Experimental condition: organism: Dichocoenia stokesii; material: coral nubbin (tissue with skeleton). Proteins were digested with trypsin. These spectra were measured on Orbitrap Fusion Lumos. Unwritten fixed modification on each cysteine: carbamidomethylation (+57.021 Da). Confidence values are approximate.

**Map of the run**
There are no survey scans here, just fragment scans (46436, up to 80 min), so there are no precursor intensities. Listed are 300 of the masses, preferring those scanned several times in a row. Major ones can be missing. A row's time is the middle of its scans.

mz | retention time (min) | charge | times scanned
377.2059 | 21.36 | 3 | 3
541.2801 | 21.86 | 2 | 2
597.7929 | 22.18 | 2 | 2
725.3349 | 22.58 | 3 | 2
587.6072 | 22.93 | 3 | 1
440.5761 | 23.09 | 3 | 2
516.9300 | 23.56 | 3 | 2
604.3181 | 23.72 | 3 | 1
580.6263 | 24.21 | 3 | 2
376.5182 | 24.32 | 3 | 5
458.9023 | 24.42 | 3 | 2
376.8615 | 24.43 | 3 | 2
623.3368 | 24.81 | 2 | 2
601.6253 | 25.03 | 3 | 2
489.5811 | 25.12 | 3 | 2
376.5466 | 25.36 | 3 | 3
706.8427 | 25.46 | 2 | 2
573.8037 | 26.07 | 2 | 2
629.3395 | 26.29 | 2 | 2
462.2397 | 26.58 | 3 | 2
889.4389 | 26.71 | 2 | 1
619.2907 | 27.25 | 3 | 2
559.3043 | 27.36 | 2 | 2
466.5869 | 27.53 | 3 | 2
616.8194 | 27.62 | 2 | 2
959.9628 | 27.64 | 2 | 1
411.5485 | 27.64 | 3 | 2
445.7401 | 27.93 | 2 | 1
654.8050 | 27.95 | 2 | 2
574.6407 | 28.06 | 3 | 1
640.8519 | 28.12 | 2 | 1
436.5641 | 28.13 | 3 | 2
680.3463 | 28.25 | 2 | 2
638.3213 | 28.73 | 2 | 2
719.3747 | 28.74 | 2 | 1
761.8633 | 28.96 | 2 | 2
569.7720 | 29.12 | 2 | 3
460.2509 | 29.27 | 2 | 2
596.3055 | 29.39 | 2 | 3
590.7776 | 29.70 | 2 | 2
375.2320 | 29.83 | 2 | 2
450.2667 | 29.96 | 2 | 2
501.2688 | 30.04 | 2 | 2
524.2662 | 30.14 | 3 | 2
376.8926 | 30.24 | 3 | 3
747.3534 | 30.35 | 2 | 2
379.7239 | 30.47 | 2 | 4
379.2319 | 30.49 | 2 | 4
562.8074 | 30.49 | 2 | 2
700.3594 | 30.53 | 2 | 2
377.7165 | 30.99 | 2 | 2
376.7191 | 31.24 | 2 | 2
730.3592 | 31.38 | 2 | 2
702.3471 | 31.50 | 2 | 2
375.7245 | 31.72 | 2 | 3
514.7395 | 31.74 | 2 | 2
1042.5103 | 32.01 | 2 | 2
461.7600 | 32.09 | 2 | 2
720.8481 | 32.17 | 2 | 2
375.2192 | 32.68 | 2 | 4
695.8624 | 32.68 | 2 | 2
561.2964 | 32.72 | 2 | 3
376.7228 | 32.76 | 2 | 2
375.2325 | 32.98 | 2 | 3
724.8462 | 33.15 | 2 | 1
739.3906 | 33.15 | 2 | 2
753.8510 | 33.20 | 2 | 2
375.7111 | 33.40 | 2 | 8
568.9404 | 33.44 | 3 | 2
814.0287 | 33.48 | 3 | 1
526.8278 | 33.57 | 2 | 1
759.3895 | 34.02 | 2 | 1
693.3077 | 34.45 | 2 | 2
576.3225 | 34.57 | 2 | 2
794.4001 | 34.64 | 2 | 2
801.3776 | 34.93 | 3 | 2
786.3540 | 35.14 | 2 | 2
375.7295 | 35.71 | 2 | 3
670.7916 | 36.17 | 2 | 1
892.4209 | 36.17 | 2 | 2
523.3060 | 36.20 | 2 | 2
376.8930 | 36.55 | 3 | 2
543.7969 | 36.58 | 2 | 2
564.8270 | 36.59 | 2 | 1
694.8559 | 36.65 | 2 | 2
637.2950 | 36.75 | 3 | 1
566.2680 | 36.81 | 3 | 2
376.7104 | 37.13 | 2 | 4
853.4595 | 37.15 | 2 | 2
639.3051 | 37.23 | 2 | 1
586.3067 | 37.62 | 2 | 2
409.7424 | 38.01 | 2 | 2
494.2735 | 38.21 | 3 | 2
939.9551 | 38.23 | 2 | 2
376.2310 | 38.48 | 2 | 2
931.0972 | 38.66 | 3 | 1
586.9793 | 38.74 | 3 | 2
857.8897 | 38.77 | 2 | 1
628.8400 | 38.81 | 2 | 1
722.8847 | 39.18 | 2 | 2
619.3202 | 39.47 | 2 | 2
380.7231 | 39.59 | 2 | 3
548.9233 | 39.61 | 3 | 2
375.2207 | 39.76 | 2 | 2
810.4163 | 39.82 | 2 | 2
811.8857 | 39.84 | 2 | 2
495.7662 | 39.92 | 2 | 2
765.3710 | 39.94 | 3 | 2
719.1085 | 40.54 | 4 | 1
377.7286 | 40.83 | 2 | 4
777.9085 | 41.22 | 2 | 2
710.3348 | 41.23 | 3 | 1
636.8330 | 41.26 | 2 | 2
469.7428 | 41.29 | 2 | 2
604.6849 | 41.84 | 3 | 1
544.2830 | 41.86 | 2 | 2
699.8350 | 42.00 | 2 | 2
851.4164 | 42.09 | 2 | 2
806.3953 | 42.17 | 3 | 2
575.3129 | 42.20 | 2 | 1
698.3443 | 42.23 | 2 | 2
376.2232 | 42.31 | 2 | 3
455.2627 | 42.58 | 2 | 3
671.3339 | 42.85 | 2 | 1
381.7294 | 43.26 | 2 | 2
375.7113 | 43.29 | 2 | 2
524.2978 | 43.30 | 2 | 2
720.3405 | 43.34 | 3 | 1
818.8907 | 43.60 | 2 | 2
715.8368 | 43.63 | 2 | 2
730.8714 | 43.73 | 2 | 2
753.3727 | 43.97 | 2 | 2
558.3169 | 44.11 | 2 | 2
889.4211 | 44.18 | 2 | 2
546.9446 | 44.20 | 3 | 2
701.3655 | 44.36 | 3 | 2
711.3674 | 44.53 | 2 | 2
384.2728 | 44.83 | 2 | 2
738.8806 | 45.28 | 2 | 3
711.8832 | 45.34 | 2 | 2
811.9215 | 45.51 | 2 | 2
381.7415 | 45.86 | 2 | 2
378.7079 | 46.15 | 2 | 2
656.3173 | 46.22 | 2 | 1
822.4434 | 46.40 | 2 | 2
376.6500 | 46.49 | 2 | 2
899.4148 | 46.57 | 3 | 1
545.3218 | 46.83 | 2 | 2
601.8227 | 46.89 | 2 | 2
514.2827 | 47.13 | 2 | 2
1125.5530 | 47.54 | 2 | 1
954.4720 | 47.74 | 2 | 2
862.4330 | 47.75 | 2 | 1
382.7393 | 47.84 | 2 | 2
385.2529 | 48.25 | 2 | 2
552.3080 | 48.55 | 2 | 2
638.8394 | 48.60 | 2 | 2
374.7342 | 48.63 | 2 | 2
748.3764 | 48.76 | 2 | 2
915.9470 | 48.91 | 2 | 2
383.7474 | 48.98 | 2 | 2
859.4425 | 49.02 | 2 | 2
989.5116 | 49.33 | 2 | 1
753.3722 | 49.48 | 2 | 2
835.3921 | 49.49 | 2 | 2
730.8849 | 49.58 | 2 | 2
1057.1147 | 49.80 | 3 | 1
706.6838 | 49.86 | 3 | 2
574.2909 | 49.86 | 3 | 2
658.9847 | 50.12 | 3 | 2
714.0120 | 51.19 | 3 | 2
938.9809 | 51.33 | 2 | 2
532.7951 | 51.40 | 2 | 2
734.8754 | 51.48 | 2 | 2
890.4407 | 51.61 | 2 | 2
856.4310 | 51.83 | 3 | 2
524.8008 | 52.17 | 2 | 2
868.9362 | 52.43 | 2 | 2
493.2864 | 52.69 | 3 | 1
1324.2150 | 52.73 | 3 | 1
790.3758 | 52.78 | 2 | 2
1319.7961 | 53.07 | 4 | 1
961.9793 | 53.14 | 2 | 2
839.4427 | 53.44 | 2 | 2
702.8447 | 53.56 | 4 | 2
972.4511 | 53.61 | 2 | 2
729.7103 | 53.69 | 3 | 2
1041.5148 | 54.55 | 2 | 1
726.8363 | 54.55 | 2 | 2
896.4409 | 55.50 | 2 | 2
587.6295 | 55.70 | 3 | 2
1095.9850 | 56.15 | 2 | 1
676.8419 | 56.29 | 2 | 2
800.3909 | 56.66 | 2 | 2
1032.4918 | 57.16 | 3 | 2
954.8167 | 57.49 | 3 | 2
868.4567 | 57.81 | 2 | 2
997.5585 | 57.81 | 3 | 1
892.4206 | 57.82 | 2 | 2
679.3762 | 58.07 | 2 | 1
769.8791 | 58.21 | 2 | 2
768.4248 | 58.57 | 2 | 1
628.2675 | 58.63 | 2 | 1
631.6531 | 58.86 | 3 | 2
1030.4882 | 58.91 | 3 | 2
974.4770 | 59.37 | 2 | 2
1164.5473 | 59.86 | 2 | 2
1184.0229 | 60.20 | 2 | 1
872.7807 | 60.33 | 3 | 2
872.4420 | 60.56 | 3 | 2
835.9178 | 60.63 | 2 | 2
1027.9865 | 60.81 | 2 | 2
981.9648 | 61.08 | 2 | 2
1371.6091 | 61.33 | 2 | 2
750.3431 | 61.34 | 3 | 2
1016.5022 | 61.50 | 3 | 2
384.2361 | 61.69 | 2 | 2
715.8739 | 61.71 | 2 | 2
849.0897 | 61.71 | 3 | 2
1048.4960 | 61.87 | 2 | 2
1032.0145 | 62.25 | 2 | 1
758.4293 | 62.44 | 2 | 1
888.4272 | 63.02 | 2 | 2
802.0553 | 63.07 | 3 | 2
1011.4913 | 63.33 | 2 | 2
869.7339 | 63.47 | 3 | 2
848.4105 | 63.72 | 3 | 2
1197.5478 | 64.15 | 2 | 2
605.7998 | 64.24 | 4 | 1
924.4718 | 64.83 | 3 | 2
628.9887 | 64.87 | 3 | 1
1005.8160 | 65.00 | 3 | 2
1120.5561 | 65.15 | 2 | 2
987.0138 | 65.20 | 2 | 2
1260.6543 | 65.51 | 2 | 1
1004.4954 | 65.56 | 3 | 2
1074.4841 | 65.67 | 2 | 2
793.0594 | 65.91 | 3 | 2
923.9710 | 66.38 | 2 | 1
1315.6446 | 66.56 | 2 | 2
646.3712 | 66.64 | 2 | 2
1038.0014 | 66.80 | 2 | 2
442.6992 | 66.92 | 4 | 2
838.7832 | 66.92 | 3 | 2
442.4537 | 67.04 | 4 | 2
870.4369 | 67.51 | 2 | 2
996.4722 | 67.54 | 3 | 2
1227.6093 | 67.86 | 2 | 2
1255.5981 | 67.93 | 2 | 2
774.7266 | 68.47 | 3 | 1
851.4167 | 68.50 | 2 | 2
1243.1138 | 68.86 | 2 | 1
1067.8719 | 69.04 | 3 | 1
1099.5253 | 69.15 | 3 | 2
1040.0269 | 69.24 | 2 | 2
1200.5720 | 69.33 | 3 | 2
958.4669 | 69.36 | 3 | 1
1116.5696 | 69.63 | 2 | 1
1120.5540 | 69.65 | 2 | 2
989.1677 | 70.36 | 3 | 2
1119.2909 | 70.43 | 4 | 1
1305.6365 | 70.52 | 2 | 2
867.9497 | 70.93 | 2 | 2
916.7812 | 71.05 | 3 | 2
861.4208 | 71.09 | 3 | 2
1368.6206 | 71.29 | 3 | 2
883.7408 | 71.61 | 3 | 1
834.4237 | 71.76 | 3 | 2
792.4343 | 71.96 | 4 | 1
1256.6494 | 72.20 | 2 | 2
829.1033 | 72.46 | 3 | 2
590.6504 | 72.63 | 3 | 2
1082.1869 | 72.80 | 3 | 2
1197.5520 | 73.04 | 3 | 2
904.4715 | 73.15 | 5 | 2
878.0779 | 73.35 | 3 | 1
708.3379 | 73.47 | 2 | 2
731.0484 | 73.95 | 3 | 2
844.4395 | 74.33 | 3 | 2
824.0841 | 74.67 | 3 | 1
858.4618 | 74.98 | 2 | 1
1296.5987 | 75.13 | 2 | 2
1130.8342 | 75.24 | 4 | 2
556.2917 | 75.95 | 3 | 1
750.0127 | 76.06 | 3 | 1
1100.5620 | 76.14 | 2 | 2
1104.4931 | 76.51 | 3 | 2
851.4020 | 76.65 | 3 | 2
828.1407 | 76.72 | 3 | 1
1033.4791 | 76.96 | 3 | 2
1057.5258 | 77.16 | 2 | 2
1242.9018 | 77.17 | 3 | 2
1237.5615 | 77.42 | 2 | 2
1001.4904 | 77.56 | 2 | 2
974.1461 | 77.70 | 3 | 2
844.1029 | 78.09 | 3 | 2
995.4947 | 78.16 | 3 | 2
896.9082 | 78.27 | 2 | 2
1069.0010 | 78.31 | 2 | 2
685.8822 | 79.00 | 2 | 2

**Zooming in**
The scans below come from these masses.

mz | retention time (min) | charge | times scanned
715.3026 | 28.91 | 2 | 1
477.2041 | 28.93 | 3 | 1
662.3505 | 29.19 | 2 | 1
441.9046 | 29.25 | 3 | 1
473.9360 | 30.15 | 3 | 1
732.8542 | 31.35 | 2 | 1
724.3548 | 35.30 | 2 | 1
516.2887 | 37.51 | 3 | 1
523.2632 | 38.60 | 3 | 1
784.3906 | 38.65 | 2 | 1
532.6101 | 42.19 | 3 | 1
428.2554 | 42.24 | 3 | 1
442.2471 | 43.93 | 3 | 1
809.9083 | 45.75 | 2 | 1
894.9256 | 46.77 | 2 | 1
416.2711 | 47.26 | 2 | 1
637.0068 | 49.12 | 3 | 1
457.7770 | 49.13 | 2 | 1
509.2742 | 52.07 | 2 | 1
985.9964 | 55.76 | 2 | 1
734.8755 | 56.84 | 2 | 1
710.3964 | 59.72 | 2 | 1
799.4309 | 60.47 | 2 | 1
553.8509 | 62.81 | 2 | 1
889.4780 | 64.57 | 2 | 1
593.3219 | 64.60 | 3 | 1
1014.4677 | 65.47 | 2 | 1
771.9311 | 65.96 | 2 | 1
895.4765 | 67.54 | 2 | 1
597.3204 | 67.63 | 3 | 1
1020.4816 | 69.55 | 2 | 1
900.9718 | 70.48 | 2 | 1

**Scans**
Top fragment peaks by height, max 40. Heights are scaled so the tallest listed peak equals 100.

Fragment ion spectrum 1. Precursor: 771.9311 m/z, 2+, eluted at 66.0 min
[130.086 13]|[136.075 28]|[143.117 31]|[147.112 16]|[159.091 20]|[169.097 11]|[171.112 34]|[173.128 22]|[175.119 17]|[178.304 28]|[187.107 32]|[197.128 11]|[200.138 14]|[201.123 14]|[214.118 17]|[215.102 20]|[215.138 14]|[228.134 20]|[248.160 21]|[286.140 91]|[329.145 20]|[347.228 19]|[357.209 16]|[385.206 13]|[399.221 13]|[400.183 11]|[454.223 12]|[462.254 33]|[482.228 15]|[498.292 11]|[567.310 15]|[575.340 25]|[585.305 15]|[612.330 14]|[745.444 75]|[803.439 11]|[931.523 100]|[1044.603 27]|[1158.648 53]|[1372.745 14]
Peak assignments:
147.112	y(1) +K
248.160	y(2) +T
347.228	y(3) +V
462.254	y(4) +D
575.340	y(5) +I
745.444	y(7) +GL
931.523	y(8) +W
1044.603	y(9) +L
1158.648	y(10) +N
1372.745	y(12) +DV
171.112	b(2) +VA
286.140	b(3) +D
385.206	b(4) +V
612.330	b(6) +NL
130.086	y(1)-NH3
482.228	b(5)-NH3
143.117	a(2)
173.128	VT-CO internal
187.107	DV-CO internal
200.138	NL-CO internal
201.123	VT internal
214.118	VN internal
215.102	DV internal
228.134	NL internal
329.145	DVN internal
399.221	GLID internal
400.183	ADVN internal
159.091	imm W
Interpretation: VADVNLWGLIDVTK 0.99

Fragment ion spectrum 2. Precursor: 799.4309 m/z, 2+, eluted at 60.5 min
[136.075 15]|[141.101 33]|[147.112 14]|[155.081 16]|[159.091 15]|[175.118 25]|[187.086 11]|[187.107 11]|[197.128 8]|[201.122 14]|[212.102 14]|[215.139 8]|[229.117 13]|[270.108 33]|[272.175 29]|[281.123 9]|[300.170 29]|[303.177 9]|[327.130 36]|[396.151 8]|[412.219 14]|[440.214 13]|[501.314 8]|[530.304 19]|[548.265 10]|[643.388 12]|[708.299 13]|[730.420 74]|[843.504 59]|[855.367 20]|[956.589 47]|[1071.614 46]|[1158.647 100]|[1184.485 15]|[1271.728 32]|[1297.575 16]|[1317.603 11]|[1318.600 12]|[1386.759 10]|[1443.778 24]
Peak assignments:
175.118	y(1) +R
303.177	y(2) +Q
530.304	y(4) +NI
643.388	y(5) +I
730.420	y(6) +S
843.504	y(7) +I
956.589	y(8) +L
1071.614	y(9) +D
1158.647	y(10) +S
1271.728	y(11) +L
1386.759	y(12) +D
1443.778	y(13) +G
155.081	b(2) +GP
212.102	b(3) +G
327.130	b(4) +D
440.214	b(5) +L
412.219	a(5)
201.122	LS internal
229.117	DL internal
270.108	PGD internal
Interpretation: GPGDLSDLISINIQR 0.99

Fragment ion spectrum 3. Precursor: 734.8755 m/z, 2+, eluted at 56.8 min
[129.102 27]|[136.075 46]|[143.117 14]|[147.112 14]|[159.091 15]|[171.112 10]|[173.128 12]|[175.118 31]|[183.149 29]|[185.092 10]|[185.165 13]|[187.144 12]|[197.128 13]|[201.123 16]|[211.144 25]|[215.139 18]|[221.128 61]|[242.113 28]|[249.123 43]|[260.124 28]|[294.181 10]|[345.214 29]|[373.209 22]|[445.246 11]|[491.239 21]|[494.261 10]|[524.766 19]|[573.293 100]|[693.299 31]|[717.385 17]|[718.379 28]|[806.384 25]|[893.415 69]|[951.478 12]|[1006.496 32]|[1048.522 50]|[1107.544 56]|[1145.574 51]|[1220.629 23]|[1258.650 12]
Peak assignments:
175.118	y(1) +R
491.239	y(4) +MAN
693.299	y(6) +SD
806.384	y(7) +L
893.415	y(8) +S
1006.496	y(9) +L
1107.544	y(10) +T
1220.629	y(11) +L
249.123	b(2) +TF
445.246	b(4)-H2O
221.128	a(2)
Interpretation: TFLTLSLSDMANR 0.99

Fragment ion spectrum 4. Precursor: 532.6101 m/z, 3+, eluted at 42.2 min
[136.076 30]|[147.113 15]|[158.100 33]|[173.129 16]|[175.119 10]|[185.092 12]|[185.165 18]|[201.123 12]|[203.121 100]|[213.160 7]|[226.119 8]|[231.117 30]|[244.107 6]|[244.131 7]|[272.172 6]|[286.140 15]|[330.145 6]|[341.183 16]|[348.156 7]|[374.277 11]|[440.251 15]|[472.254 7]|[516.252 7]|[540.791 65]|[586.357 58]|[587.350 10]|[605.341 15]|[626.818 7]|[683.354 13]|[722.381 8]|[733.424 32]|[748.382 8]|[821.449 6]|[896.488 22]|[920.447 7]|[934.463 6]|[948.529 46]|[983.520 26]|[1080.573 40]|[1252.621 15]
Peak assignments:
147.113	y(1) +K
374.277	y(3) +KV
586.357	y(5) +PD
733.424	y(6) +F
896.488	y(7) +Y
983.520	y(8) +S
1080.573	y(9) +P
540.791	y(9)++
1252.621	y(11) +GD
626.818	y(11)++
683.354	y(12)++ +I
231.117	b(2) +MV
516.252	b(5) +IGD
203.121	a(2)
185.092	PS internal
185.165	VI-CO internal
213.160	VI internal
244.131	DK internal
286.140	IGD internal
330.145	PSY-H2O internal
341.183	PDK internal
348.156	PSY internal
440.251	PDKV internal
136.076	imm Y
Interpretation: MVIGDPSYFPDKVK 0.99

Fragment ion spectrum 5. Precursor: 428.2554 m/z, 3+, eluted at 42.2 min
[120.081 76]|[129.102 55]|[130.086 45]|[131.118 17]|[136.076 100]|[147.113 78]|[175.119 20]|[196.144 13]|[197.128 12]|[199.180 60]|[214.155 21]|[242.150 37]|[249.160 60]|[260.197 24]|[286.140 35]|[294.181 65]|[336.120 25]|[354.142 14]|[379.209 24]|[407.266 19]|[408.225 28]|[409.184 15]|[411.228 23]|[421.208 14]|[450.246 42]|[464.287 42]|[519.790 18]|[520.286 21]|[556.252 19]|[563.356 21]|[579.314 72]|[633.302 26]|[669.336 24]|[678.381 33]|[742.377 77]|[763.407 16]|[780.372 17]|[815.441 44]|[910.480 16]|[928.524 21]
Peak assignments:
147.113	y(1) +K
260.197	y(2) +I
407.266	y(3) +F
563.356	y(5) +GV
678.381	y(6) +N(deam)
815.441	y(7) +H
408.225	y(7)++
928.524	y(8) +I
129.102	y(1)-H2O
130.086	y(1)-NH3
520.286	y(9)-NH3++
199.180	a(2)
379.209	QIH internal
409.184	HN(deam)GV internal
120.081	imm F
Interpretation: LLQIHN(deam)GVFIK 0.98

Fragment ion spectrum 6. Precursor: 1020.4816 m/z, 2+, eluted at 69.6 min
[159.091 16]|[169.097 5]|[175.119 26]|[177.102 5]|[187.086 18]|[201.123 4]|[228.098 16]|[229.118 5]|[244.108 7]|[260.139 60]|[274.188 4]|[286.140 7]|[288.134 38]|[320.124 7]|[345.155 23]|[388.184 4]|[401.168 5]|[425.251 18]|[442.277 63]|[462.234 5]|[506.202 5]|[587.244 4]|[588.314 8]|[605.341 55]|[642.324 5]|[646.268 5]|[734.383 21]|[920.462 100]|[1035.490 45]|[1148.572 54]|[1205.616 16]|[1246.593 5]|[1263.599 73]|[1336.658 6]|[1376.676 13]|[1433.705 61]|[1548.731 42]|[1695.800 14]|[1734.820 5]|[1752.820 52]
Peak assignments:
175.119	y(1) +R
274.188	y(2) +V
442.277	y(4) +PA
605.341	y(5) +Y
734.383	y(6) +E
920.462	y(7) +W
1035.490	y(8) +D
1148.572	y(9) +L
1263.599	y(10) +D
1376.676	y(11) +L
1433.705	y(12) +G
1548.731	y(13) +D
1695.800	y(14) +F
1752.820	y(15) +G
288.134	b(2) +TW
345.155	b(3) +G
425.251	y(4)-NH3
588.314	y(5)-NH3
1734.820	y(15)-H2O
260.139	a(2)
169.097	PA internal
201.123	LD-CO internal
229.118	LD internal
244.108	WG internal
286.140	DGL internal
320.124	GFD internal
401.168	DGLD internal
506.202	WGFD internal
159.091	imm W
Interpretation: TWGFDGLDLDWEYPAVR 0.99

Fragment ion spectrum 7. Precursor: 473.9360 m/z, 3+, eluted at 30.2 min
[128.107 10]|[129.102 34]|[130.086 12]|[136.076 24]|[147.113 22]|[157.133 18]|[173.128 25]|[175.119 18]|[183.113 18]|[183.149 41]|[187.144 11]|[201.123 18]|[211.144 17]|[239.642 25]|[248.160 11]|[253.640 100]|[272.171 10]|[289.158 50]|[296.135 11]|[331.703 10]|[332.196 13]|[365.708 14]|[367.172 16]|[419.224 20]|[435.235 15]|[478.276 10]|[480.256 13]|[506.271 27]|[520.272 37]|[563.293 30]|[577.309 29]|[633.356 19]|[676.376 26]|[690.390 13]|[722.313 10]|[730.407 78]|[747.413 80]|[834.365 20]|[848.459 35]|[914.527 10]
Peak assignments:
147.113	y(1) +K
332.196	y(3) +GQ
419.224	y(4) +S
520.272	y(5) +T
633.356	y(6) +L
730.407	y(7) +P
365.708	y(7)++
914.527	y(9) +AL
211.144	b(2) +PI
506.271	b(5) +SAH
253.640	b(5)++
577.309	b(6) +A
289.158	b(6)++
690.390	b(7) +L
129.102	y(1)-H2O
130.086	y(1)-NH3
183.149	a(2)
478.276	a(5)
173.128	IS-CO internal
183.113	IS-H2O internal
201.123	IS internal
296.135	SAH internal
367.172	SAHA internal
Interpretation: PISAHALPLTSGQK 0.98

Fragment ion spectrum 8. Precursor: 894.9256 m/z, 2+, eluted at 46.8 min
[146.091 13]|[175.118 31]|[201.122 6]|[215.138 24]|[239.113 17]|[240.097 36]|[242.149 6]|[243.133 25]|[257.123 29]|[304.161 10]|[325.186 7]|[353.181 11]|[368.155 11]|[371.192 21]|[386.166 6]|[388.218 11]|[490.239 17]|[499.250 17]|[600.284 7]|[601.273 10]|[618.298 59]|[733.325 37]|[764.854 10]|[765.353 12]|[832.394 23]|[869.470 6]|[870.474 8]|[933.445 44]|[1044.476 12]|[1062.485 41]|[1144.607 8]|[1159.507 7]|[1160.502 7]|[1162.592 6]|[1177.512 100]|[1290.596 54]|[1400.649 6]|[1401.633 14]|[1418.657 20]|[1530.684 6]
Peak assignments:
175.118	y(1) +R
304.161	y(2) +E
490.239	y(3) +W
618.298	y(4) +Q
733.325	y(5) +D
832.394	y(6) +V
933.445	y(7) +T
1062.485	y(8) +E
1177.512	y(9) +D
1290.596	y(10) +I
1418.657	y(11) +Q
243.133	b(2) +LE
371.192	b(3) +Q
499.250	b(4) +Q
600.284	y(4)-H2O
601.273	y(4)-NH3
1044.476	y(8)-H2O
1159.507	y(9)-H2O
1400.649	y(11)-H2O
1401.633	y(11)-NH3
764.854	y(12)-H2O++
765.353	y(12)-NH3++
353.181	b(3)-H2O
215.138	a(2)
201.122	TV internal
242.149	QI internal
257.123	QQ internal
368.155	EQQ-H2O internal
386.166	EQQ internal
1160.502	y(9)-H2O 13C
Interpretation: LEQQIDETVDQWER 0.99

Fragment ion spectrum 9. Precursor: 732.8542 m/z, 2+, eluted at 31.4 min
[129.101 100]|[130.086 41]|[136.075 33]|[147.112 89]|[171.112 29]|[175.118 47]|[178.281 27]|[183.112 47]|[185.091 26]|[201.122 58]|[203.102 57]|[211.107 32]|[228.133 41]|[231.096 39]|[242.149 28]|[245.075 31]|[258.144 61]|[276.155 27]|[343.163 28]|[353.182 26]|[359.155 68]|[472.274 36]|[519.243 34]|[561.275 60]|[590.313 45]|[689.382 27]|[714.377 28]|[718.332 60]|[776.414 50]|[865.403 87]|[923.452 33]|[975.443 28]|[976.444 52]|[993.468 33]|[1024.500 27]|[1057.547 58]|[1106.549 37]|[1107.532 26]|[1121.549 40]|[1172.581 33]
Peak assignments:
147.112	y(1) +K
276.155	y(2) +E
590.313	y(5) +TNV
689.382	y(6) +V
776.414	y(7) +S
923.452	y(8) +M(ox)
1024.500	y(9) +T
1121.549	y(10) +P
561.275	y(10)++
228.133	b(2) +IN
343.163	b(3) +D
975.443	b(9)
129.101	y(1)-H2O
130.086	y(1)-NH3
258.144	y(2)-H2O
1057.547	y(10)-CH4SO
1172.581	y(11)-CH4SO
211.107	b(2)-NH3
976.444	b(9) 13C
Interpretation: INDPTM(ox)SVTNVEK picked at isotope +1 0.99

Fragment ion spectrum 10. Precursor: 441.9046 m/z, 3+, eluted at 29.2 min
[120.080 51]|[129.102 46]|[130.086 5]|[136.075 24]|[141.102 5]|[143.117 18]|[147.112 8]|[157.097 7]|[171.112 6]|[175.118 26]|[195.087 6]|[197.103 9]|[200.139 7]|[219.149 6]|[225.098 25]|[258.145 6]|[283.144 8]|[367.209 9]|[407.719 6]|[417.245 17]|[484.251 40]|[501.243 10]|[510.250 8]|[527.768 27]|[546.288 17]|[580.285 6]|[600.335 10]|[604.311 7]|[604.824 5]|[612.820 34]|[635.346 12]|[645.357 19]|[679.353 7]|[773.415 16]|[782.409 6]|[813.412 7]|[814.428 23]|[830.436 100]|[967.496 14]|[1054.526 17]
Peak assignments:
147.112	y(1) +K
814.428	y(7)
407.719	y(7)++
129.102	y(1)-H2O
130.086	y(1)-NH3
258.145	y(2)-NH3
580.285	b(10)-H2O++
283.144	a(2)
120.080	imm F
136.075	imm Y
Interpretation: FYAKPEDVVQK 0.60; or APDLGPQVEEIR 0.10

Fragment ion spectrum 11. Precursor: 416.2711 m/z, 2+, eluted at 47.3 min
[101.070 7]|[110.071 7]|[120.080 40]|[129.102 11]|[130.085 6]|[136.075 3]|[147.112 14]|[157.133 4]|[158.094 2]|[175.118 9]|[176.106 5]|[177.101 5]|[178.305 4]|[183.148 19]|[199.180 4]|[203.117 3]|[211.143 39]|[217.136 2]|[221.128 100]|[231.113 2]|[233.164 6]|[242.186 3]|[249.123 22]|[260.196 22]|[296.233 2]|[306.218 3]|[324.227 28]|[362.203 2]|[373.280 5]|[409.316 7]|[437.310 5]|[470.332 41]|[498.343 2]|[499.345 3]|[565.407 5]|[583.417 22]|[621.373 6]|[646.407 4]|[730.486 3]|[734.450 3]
Peak assignments:
147.112	y(1) +K
260.196	y(2) +L
373.280	y(3) +L
470.332	y(4) +P
583.417	y(5) +L
730.486	y(6) +F
249.123	b(2) +TF
362.203	b(3) +L
129.102	y(1)-H2O
130.085	y(1)-NH3
242.186	y(2)-H2O
231.113	b(2)-H2O
221.128	a(2)
183.148	LP-CO internal
211.143	LP internal
324.227	LPL internal
437.310	LPLL internal
120.080	imm F
Interpretation: TFLPLLK 0.50; or TFLPLIK 0.50

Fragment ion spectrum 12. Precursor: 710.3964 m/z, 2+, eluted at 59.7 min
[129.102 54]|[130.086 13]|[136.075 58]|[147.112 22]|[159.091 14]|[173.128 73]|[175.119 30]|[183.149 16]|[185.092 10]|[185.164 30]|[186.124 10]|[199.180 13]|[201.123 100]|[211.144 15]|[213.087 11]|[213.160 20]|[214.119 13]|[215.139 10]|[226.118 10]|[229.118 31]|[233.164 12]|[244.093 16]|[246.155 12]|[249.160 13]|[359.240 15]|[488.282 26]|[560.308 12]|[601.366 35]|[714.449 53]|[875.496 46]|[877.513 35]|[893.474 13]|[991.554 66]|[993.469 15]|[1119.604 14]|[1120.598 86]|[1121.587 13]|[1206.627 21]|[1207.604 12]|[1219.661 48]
Peak assignments:
175.119	y(1) +R
246.155	y(2) +A
359.240	y(3) +I
488.282	y(4) +E
601.366	y(5) +L
714.449	y(6) +L
877.513	y(7) +Y
991.554	y(8) +N
1120.598	y(9) +E
1219.661	y(10) +V
201.123	b(2) +SL
173.128	a(2)
185.164	LV-CO internal
213.160	LV internal
229.118	VE internal
244.093	EN internal
136.075	imm Y
Interpretation: SLVENYLLEIAR 0.99

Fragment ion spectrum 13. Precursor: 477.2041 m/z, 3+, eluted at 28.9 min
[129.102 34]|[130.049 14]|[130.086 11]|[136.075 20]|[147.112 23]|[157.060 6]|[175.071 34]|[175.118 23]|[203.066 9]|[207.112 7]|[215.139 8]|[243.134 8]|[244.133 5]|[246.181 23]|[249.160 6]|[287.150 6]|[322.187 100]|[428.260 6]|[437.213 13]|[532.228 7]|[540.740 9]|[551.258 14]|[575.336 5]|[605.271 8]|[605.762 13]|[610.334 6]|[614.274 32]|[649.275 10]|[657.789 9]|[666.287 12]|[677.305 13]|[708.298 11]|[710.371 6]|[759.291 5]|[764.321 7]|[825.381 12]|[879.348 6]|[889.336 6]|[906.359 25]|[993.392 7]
Peak assignments:
175.118	y(1) +R
322.187	y(2) +F
437.213	y(3) +D
551.258	y(4) +N
666.287	y(5) +D
540.740	y(8)++ +REE
614.274	y(9)++ +F
657.789	y(10)++ +S
203.066	b(2) +DS
764.321	b(6)
879.348	b(7) +D
993.392	b(8) +N
906.359	y(7)-H2O
532.228	y(8)-NH3++
605.271	y(9)-H2O++
605.762	y(9)-NH3++
649.275	y(10)-NH3++
175.071	a(2)
Interpretation: DSFREEDNDFR 0.99

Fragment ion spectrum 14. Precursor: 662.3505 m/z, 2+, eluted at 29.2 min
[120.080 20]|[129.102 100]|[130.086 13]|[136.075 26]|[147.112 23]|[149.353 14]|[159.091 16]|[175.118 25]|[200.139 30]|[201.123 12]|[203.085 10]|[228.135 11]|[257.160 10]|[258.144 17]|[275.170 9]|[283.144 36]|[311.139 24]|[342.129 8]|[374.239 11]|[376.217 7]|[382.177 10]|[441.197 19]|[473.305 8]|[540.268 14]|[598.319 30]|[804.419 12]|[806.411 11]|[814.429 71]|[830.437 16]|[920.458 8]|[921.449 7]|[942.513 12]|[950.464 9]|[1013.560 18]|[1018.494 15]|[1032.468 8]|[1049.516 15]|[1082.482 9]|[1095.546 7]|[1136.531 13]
Peak assignments:
147.112	y(1) +K
275.170	y(2) +Q
374.239	y(3) +V
473.305	y(4) +V
814.429	y(7) +PED
942.513	y(8) +K
1013.560	y(9) +A
311.139	b(2) +FY
382.177	b(3) +A
950.464	b(8)
1049.516	b(9) +V
129.102	y(1)-H2O
130.086	y(1)-NH3
257.160	y(2)-H2O
258.144	y(2)-NH3
283.144	a(2)
200.139	AK internal
228.135	VQ internal
342.129	PED internal
441.197	PEDV internal
540.268	PEDVV internal
120.080	imm F
136.075	imm Y
Interpretation: FYAKPEDVVQK 0.99

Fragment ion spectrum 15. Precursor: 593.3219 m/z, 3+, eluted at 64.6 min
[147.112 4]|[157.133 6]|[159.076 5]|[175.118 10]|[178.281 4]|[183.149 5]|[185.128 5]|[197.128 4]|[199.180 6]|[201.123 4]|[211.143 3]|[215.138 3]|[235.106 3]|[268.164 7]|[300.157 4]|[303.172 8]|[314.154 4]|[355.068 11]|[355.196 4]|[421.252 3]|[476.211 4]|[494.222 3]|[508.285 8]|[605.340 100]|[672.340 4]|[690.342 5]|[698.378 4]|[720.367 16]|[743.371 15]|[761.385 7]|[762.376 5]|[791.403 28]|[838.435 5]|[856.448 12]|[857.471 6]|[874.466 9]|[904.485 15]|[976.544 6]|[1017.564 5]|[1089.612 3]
Peak assignments:
175.118	y(1) +R
421.252	y(3) +FV
508.285	y(4) +S
605.340	y(5) +P
303.172	y(5)++
720.367	y(6) +D
791.403	y(7) +A
904.485	y(8) +L
1017.564	y(9) +L
159.076	b(2) +TG
494.222	b(5) +TFS
690.342	b(7) +PV
761.385	b(8) +A
874.466	b(9) +L
476.211	b(5)-H2O
672.340	b(7)-H2O
743.371	b(8)-H2O
856.448	b(9)-H2O
157.133	AL-CO internal
185.128	AL internal
197.128	PV internal
235.106	FS internal
268.164	PVA internal
355.196	SPVA internal
Interpretation: TGTFSPVALLADPSFVR 0.99

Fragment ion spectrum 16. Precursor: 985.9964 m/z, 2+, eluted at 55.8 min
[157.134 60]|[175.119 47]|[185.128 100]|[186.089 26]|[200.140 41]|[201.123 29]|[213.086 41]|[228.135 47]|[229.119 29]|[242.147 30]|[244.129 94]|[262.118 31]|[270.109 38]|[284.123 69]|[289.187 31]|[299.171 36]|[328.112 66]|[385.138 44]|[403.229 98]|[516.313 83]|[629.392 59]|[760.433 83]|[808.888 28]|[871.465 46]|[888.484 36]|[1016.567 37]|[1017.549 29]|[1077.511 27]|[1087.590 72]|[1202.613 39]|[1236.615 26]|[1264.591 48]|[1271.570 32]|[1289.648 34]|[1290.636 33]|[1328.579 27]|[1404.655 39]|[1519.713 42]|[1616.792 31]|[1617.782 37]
Peak assignments:
289.187	y(3) +AAK
403.229	y(4) +N
516.313	y(5) +L
629.392	y(6) +L
760.433	y(7) +M
888.484	y(8) +Q
1016.567	y(9) +Q
1087.590	y(10) +A
1202.613	y(11) +D
1289.648	y(12) +S
1404.655	y(13) +D
1519.713	y(14) +D
808.888	y(15)++ +P
185.128	b(2) +LA
200.140	y(2)-H2O
201.123	y(2)-NH3
871.465	y(8)-NH3
157.134	a(2)
186.089	NA internal
213.086	PD internal
228.135	LN internal
242.147	ALG internal
270.109	GPD internal
299.171	LNA internal
328.112	PDD internal
385.138	GPDD internal
Interpretation: LALGPDDSDAQQMLLNAAK 0.99

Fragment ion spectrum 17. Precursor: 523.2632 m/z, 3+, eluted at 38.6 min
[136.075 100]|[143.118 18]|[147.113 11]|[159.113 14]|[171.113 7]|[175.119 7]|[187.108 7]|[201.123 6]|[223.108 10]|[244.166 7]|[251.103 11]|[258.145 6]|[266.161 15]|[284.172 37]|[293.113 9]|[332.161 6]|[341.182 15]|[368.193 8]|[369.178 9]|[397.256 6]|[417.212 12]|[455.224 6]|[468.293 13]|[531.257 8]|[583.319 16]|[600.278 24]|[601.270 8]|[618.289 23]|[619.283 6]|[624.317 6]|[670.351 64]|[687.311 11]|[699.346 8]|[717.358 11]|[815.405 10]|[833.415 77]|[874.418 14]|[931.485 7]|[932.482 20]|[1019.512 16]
Peak assignments:
147.113	y(1) +K
284.172	y(2) +H
397.256	y(3) +I
468.293	y(4) +A
583.319	y(5) +D
670.351	y(6) +S
833.415	y(7) +Y
417.212	y(7)++
932.482	y(8) +V
1019.512	y(9) +S
266.161	y(2)-H2O
815.405	y(7)-H2O
368.193	b(4)-H2O
369.178	b(4)-NH3
531.257	b(5)-H2O
618.289	b(6)-H2O
717.358	b(7)-H2O
143.118	GL-CO internal
159.113	SV-CO internal
171.113	GL internal
187.108	SV internal
223.108	YS-CO internal
251.103	YS internal
258.145	SGL internal
136.075	imm Y
Interpretation: QSGLYSVYSDAIHK 0.99

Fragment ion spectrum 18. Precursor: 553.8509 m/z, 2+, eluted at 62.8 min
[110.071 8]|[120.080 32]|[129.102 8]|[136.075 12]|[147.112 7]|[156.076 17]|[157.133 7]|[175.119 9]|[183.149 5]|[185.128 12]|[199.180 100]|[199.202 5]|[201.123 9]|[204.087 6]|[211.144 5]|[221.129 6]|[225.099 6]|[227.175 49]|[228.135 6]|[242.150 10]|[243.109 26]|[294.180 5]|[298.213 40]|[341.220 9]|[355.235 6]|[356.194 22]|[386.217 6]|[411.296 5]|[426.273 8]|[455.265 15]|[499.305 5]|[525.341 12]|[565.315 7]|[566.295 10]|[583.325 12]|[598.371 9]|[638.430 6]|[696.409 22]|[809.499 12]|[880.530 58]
Peak assignments:
156.076	y(1) +H
243.109	y(2) +S
356.194	y(3) +L
455.265	y(4) +V
583.325	y(5) +Q
696.409	y(6) +L
809.499	y(7) +L
880.530	y(8) +A
227.175	b(2) +LI
298.213	b(3) +A
411.296	b(4) +L
225.099	y(2)-H2O
565.315	y(5)-H2O
566.295	y(5)-NH3
199.180	a(2)
157.133	IA-CO internal
185.128	IA internal
201.123	LS internal
228.135	QV internal
242.150	LQ internal
341.220	LQV internal
355.235	LLQ internal
426.273	ALLQ internal
110.071	imm H
Interpretation: LIALLQVLSH 0.99

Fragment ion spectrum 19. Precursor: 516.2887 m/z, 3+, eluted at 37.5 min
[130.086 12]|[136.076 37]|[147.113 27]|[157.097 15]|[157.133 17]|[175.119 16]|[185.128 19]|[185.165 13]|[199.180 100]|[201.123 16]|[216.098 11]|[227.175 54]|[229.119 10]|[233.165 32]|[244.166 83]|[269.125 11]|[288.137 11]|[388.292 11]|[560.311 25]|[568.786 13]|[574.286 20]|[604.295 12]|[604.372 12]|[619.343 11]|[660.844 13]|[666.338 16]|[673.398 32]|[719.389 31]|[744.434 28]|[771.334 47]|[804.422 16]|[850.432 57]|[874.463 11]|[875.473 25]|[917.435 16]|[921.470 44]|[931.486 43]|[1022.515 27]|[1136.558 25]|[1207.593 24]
Peak assignments:
147.113	y(1) +K
388.292	y(3) +KI
604.372	y(5) +TD
719.389	y(6) +D
850.432	y(7) +M
921.470	y(8) +A
1022.515	y(9) +T
1136.558	y(10) +N
568.786	y(10)++
1207.593	y(11) +A
604.295	y(11)++
660.844	y(12)++ +I
227.175	b(2) +IL
130.086	y(1)-NH3
199.180	a(2)
157.133	IA-CO internal
185.128	IA internal
216.098	NT internal
Interpretation: ILIANTAMDTDKIK 0.99

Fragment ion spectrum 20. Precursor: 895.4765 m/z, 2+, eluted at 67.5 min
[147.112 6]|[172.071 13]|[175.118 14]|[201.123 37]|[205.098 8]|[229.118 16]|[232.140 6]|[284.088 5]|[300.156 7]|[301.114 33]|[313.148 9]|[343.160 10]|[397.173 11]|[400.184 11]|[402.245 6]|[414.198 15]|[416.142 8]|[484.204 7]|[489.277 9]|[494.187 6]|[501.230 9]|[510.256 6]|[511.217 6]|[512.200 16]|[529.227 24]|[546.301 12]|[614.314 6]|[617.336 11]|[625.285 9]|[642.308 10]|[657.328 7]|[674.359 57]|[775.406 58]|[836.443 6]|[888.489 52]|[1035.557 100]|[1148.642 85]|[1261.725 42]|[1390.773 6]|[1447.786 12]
Peak assignments:
175.118	y(1) +R
232.140	y(2) +G
402.245	y(4) +GL
489.277	y(5) +S
546.301	y(6) +G
617.336	y(7) +A
674.359	y(8) +G
775.406	y(9) +T
888.489	y(10) +L
1035.557	y(11) +F
1148.642	y(12) +I
1261.725	y(13) +I
1390.773	y(14) +E
1447.786	y(15) +G
229.118	b(2) +DI
343.160	b(3) +N
400.184	b(4) +G
529.227	b(5) +E
642.308	b(6) +I
657.328	y(8)-NH3
511.217	b(5)-H2O
512.200	b(5)-NH3
625.285	b(6)-NH3
201.123	a(2)
501.230	a(5)
614.314	a(6)
172.071	NG internal
300.156	GEI internal
301.114	NGE internal
414.198	INGE internal
Interpretation: DINGEIIFLTGAGSGLGR 0.99

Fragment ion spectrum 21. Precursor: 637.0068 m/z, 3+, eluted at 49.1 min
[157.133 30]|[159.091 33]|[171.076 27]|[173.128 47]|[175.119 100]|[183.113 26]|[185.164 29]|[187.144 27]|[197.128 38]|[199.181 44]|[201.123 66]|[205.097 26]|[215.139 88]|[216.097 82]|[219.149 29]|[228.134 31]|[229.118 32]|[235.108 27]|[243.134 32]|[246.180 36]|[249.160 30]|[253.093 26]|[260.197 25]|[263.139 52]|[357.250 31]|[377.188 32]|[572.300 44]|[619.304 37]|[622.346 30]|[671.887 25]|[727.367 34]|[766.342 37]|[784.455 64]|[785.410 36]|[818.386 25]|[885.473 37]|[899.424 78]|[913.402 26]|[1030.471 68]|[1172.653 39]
Peak assignments:
260.197	y(2) +LK
357.250	y(3) +P
1172.653	y(11)
622.346	y(12)++ +A
671.887	y(13)++ +V
216.097	b(2) +TN
Interpretation: TNFGFVASTGDVDKLPLK 0.90

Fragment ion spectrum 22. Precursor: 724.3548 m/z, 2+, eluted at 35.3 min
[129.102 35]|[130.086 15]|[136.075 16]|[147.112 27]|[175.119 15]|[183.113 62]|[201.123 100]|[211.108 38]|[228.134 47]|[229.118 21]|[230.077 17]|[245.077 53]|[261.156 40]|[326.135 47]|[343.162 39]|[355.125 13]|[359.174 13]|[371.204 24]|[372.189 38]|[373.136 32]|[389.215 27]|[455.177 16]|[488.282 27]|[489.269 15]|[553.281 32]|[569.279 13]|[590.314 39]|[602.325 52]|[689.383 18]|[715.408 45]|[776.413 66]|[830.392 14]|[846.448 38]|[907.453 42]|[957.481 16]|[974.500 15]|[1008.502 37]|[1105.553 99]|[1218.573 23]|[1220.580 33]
Peak assignments:
147.112	y(1) +K
489.269	y(4) +NVE
590.314	y(5) +T
689.383	y(6) +V
776.413	y(7) +S
907.453	y(8) +M
1008.502	y(9) +T
1105.553	y(10) +P
553.281	y(10)++
1220.580	y(11) +D
228.134	b(2) +IN
343.162	b(3) +D
129.102	y(1)-H2O
130.086	y(1)-NH3
211.108	b(2)-NH3
326.135	b(3)-NH3
183.113	VT-H2O internal
201.123	VT internal
230.077	ND internal
Interpretation: INDPTMSVTNVEK 0.90
Looks chimeric with: EVDEQMLNVQNK/2 at m/z 723.85, with b(2) 229.118, y(2) 261.156, y(3) 389.215, y(4) 488.282, y(5) 602.325, y(6) 715.408, y(7) 846.448, y(10) 1218.573

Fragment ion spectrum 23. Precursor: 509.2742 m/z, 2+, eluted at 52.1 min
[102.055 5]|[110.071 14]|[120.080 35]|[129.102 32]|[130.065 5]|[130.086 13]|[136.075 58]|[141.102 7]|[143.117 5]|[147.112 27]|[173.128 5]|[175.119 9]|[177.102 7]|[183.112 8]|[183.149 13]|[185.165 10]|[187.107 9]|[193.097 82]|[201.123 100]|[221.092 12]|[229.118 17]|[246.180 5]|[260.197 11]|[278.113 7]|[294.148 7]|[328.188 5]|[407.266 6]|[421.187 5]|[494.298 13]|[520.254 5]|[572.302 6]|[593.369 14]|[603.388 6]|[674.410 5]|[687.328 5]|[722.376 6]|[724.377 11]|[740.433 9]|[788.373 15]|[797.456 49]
Peak assignments:
147.112	y(1) +K
260.197	y(2) +L
407.266	y(3) +F
494.298	y(4) +S
593.369	y(5) +V
740.433	y(6) +F
797.456	y(7) +G
221.092	b(2) +GY
278.113	b(3) +G
129.102	y(1)-H2O
130.086	y(1)-NH3
193.097	a(2)
187.107	VS internal
120.080	imm F
136.075	imm Y
Interpretation: GYGFVSFLK 0.50; or GYGFVSFIK 0.50

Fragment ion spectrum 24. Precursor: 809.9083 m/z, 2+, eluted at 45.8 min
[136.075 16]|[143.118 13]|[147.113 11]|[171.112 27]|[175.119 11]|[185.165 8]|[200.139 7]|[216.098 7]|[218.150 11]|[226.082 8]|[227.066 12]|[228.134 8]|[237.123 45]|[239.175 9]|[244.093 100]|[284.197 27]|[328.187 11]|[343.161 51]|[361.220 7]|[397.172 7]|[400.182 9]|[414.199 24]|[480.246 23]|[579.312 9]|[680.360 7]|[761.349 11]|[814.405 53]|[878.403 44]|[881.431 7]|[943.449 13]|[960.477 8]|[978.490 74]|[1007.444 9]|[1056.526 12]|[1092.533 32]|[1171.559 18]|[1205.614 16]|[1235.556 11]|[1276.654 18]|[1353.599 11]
Peak assignments:
147.113	y(1) +K
218.150	y(2) +A
480.246	y(4) +FD
579.312	y(5) +V
680.360	y(6) +T
881.431	y(8) +SN
978.490	y(9) +P
1092.533	y(10) +N
1205.614	y(11) +L
1276.654	y(12) +A
244.093	b(2) +N(deam)Q
343.161	b(3) +V
414.199	b(4) +A
200.139	y(2)-H2O
960.477	y(9)-H2O
226.082	b(2)-H2O
227.066	b(2)-NH3
397.172	b(4)-NH3
216.098	a(2)
143.118	VA-CO internal
171.112	VA internal
228.134	QV internal
284.197	VAL internal
400.182	PSNT internal
Interpretation: N(deam)QVALNPSNTVFDAK 0.70; or NQ(deam)VALNPSNTVFDAK 0.30

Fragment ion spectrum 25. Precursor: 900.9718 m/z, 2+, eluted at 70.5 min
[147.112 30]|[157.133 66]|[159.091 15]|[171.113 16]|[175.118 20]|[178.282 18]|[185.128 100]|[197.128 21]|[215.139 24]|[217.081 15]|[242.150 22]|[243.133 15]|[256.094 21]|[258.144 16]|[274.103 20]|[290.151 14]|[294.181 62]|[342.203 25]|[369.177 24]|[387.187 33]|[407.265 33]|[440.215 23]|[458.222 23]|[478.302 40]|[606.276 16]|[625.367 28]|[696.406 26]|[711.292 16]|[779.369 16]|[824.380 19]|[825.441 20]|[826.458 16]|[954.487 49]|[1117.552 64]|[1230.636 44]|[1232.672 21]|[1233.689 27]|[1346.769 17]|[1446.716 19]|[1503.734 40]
Peak assignments:
147.112	y(1) +K
294.181	y(2) +F
407.265	y(3) +I
478.302	y(4) +A
625.367	y(5) +F
696.406	y(6) +A
825.441	y(7) +E
954.487	y(8) +E
1117.552	y(9) +Y
1230.636	y(10) +L
1446.716	y(12) +SE
1503.734	y(13) +G
185.128	b(2) +IA
157.133	a(2)
171.113	IG internal
215.139	EL-CO internal
217.081	SE internal
242.150	AIG internal
243.133	EL internal
256.094	GSE-H2O internal
258.144	IGS internal
274.103	GSE internal
290.151	AFA internal
387.187	IGSE internal
Interpretation: IAIGSELYEEAFAIFK 0.99

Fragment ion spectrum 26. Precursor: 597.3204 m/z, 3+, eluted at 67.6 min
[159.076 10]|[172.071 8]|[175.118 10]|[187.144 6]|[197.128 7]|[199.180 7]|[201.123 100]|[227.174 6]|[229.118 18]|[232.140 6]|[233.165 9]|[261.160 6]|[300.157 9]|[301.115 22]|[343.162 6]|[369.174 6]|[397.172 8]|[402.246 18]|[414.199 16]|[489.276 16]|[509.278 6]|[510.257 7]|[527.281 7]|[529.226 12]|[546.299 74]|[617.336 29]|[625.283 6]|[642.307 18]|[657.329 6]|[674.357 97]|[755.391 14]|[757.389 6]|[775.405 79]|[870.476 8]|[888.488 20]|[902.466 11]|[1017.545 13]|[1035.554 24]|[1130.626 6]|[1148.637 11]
The same neutral mass as scan 20, at another charge and at about the same time. Shared peaks include scan 20's y(5), y(6), y(7), y(8), y(9), y(10), y(11) and y(12).
Peak assignments:
175.118	y(1) +R
232.140	y(2) +G
402.246	y(4) +GL
489.276	y(5) +S
546.299	y(6) +G
617.336	y(7) +A
674.357	y(8) +G
775.405	y(9) +T
888.488	y(10) +L
1035.554	y(11) +F
1148.637	y(12) +I
229.118	b(2) +DI
343.162	b(3) +N
529.226	b(5) +GE
642.307	b(6) +I
755.391	b(7) +I
902.466	b(8) +F
657.329	y(8)-NH3
757.389	y(9)-H2O
870.476	y(10)-H2O
1017.545	y(11)-H2O
509.278	y(11)-H2O++
1130.626	y(12)-H2O
625.283	b(6)-NH3
201.123	a(2)
159.076	TG internal
172.071	NG internal
199.180	II-CO internal
227.174	II internal
233.165	IF-CO internal
261.160	IF internal
300.157	GEI internal
301.115	NGE internal
414.199	INGE internal
Interpretation: DINGEIIFLTGAGSGLGR 0.99

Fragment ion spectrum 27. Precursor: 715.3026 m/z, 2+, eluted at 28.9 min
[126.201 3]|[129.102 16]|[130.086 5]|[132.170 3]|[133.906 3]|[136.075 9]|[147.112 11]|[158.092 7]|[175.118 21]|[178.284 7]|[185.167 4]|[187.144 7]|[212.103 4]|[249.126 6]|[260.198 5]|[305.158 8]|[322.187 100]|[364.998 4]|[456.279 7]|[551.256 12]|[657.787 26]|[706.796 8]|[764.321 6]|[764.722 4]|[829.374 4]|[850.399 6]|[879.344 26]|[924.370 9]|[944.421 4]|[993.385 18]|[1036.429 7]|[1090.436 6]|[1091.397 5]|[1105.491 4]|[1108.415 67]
The same neutral mass as scan 13, at another charge and at about the same time. The peaks in common include scan 13's b(6), b(7), b(8), y(1), y(2), y(4) and y(10)++.
Peak assignments:
175.118	y(1) +R
322.187	y(2) +F
551.256	y(4) +ND
924.370	y(7) +EED
657.787	y(10)++ +SFR
764.321	b(6)
879.344	b(7) +D
993.385	b(8) +N
1108.415	b(9) +D
158.092	y(1)-NH3
305.158	y(2)-NH3
1091.397	b(9)-NH3
Interpretation: DSFREEDNDFR 0.99

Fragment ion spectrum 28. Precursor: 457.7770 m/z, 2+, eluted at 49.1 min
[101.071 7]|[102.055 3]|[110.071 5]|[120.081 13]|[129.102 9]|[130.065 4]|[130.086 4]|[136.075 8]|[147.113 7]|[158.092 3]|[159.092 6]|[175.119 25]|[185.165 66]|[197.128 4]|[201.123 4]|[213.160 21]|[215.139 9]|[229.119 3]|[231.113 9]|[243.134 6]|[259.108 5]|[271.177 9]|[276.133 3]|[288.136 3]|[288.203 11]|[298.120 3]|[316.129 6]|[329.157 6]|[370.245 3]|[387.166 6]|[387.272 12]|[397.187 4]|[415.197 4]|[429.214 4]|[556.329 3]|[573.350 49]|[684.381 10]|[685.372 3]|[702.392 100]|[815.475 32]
Peak assignments:
175.119	y(1) +R
288.203	y(2) +L
387.272	y(3) +V
573.350	y(4) +W
702.392	y(5) +E
815.475	y(6) +L
213.160	b(2) +VL
158.092	y(1)-NH3
271.177	y(2)-NH3
370.245	y(3)-NH3
556.329	y(4)-NH3
684.381	y(5)-H2O
685.372	y(5)-NH3
185.165	a(2)
215.139	LE-CO internal
243.134	LE internal
288.136	EW-CO internal
298.120	EW-H2O internal
316.129	EW internal
397.187	EWV-H2O internal
415.197	EWV internal
429.214	LEW internal
102.055	imm E
159.092	imm W
Interpretation: VLEWVLR 0.98

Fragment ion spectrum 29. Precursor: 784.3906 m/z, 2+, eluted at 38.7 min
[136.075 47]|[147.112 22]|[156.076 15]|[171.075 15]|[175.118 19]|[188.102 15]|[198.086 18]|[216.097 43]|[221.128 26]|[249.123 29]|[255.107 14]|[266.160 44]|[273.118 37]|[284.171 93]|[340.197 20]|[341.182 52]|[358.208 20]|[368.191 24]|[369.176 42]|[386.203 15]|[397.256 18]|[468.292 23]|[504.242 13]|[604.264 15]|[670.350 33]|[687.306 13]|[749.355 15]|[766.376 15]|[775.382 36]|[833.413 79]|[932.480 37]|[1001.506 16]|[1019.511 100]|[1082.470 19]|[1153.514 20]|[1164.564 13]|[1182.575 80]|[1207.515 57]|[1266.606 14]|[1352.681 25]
Same neutral mass as scan 17, in a different charge state and at about the same time. Recurring here: that scan's y(1), y(2), y(3), y(4), y(6), y(7), y(8) and y(9).
Peak assignments:
147.112	y(1) +K
284.171	y(2) +H
397.256	y(3) +I
468.292	y(4) +A
670.350	y(6) +SD
833.413	y(7) +Y
932.480	y(8) +V
1019.511	y(9) +S
1182.575	y(10) +Y
1352.681	y(12) +GL
216.097	b(2) +QS
273.118	b(3) +G
386.203	b(4) +L
266.160	y(2)-H2O
1001.506	y(9)-H2O
1164.564	y(10)-H2O
198.086	b(2)-H2O
255.107	b(3)-H2O
368.191	b(4)-H2O
369.176	b(4)-NH3
1082.470	b(10)-H2O
1153.514	b(11)-H2O
1266.606	b(12)-H2O
188.102	a(2)
358.208	a(4)
775.382	precursor-H2O++
136.075	imm Y
Interpretation: QSGLYSVYSDAIHK 0.99

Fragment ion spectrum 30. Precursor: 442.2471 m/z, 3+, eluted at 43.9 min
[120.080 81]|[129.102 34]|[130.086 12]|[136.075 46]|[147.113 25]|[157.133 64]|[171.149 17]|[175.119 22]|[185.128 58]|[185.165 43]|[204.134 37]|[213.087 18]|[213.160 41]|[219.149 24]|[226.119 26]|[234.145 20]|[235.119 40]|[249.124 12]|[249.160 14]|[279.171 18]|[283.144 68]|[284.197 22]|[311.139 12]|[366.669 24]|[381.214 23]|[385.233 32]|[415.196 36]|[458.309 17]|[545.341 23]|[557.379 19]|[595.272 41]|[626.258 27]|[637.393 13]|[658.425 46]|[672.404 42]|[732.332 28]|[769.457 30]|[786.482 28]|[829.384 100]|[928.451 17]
Peak assignments:
147.113	y(1) +K
204.134	y(2) +G
595.272	y(5) +FED
732.332	y(6) +H
366.669	y(6)++
829.384	y(7) +P
415.196	y(7)++
928.451	y(8) +V
185.128	b(2) +LA
129.102	y(1)-H2O
130.086	y(1)-NH3
157.133	a(2)
185.165	LV-CO internal
213.160	LV internal
235.119	PH internal
284.197	ALV internal
626.258	PHFED internal
120.080	imm F
Interpretation: LALVVPHFEDGK 0.98

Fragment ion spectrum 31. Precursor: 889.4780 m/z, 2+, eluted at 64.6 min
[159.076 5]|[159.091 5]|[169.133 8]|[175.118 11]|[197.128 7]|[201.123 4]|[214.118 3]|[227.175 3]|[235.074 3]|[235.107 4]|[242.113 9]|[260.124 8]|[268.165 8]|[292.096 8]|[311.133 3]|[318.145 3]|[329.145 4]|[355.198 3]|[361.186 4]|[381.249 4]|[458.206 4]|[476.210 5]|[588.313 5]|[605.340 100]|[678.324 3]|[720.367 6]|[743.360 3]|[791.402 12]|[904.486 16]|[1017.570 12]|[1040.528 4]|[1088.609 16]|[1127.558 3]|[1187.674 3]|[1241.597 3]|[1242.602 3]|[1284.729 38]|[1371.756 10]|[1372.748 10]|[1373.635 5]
Same neutral mass as scan 15, in a different charge state and at about the same time. Shared peaks include scan 15's b(2), y(1), y(5), y(6), y(7), y(8) and y(9).
Peak assignments:
175.118	y(1) +R
605.340	y(5)
720.367	y(6) +D
791.402	y(7) +A
904.486	y(8) +L
1017.570	y(9) +L
1088.609	y(10) +A
1187.674	y(11) +V
1284.729	y(12) +P
1371.756	y(13) +S
159.076	b(2) +TG
260.124	b(3) +T
588.313	y(5)-NH3
242.113	b(3)-H2O
476.210	b(5)-H2O
169.133	PV-CO internal
197.128	PV internal
227.175	LL internal
235.107	FS internal
268.165	PVA internal
355.198	SPVA internal
381.249	PVAL internal
1372.748	y(13) 13C
Interpretation: TGTFSPVALLADPSFVR 0.99

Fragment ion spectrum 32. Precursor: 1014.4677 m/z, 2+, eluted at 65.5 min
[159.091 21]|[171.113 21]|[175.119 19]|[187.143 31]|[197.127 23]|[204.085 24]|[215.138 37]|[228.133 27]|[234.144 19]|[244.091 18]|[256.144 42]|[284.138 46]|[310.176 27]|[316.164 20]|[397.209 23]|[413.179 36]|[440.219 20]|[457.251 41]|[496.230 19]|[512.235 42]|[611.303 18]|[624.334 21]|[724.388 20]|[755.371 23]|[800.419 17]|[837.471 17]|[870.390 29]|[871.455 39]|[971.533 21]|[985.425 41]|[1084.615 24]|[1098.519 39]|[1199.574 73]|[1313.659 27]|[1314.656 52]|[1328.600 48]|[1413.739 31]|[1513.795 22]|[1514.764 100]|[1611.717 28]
Peak assignments:
310.176	y(2) +YK
624.334	y(5) +SNL
755.371	y(6) +M
870.390	y(7) +D
985.425	y(8) +D
1098.519	y(9) +L
1199.574	y(10) +T
1328.600	y(11) +E
1611.717	y(13) +PW
215.138	b(2) +LT
197.127	b(2)-H2O
496.230	b(5)-H2O
187.143	a(2)
413.179	PWE internal
159.091	imm W
Interpretation: LTSDPWETLDDMSNLYK 0.99

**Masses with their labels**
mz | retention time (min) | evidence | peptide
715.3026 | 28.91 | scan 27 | DSFREEDNDFR
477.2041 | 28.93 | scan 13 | DSFREEDNDFR
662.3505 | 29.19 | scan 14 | FYAKPEDVVQK
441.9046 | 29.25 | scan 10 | FYAKPEDVVQK (uncertain)
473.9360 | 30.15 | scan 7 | PISAHALPLTSGQK
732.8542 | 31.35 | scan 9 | INDPTM(ox)SVTNVEK picked at isotope +1
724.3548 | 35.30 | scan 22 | INDPTMSVTNVEK
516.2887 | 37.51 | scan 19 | ILIANTAMDTDKIK
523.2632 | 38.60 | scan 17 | QSGLYSVYSDAIHK
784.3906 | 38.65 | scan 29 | QSGLYSVYSDAIHK
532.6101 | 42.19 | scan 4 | MVIGDPSYFPDKVK
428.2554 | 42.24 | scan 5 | LLQIHN(deam)GVFIK
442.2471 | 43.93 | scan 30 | LALVVPHFEDGK
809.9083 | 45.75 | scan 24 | N(deam)QVALNPSNTVFDAK (site uncertain)
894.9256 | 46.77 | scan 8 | LEQQIDETVDQWER
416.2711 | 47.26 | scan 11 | TFLPLLK (I or L uncertain)
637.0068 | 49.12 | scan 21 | TNFGFVASTGDVDKLPLK
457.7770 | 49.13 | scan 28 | VLEWVLR
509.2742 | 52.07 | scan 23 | GYGFVSFLK (I or L uncertain)
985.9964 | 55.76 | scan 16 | LALGPDDSDAQQMLLNAAK
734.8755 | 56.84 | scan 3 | TFLTLSLSDMANR
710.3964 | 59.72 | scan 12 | SLVENYLLEIAR
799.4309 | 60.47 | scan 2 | GPGDLSDLISINIQR
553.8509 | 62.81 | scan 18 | LIALLQVLSH
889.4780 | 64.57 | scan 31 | TGTFSPVALLADPSFVR
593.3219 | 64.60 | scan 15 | TGTFSPVALLADPSFVR
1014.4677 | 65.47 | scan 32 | LTSDPWETLDDMSNLYK
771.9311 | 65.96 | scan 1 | VADVNLWGLIDVTK
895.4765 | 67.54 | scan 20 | DINGEIIFLTGAGSGLGR
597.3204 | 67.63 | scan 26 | DINGEIIFLTGAGSGLGR
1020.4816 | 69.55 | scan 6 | TWGFDGLDLDWEYPAVR
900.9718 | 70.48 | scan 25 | IAIGSELYEEAFAIFK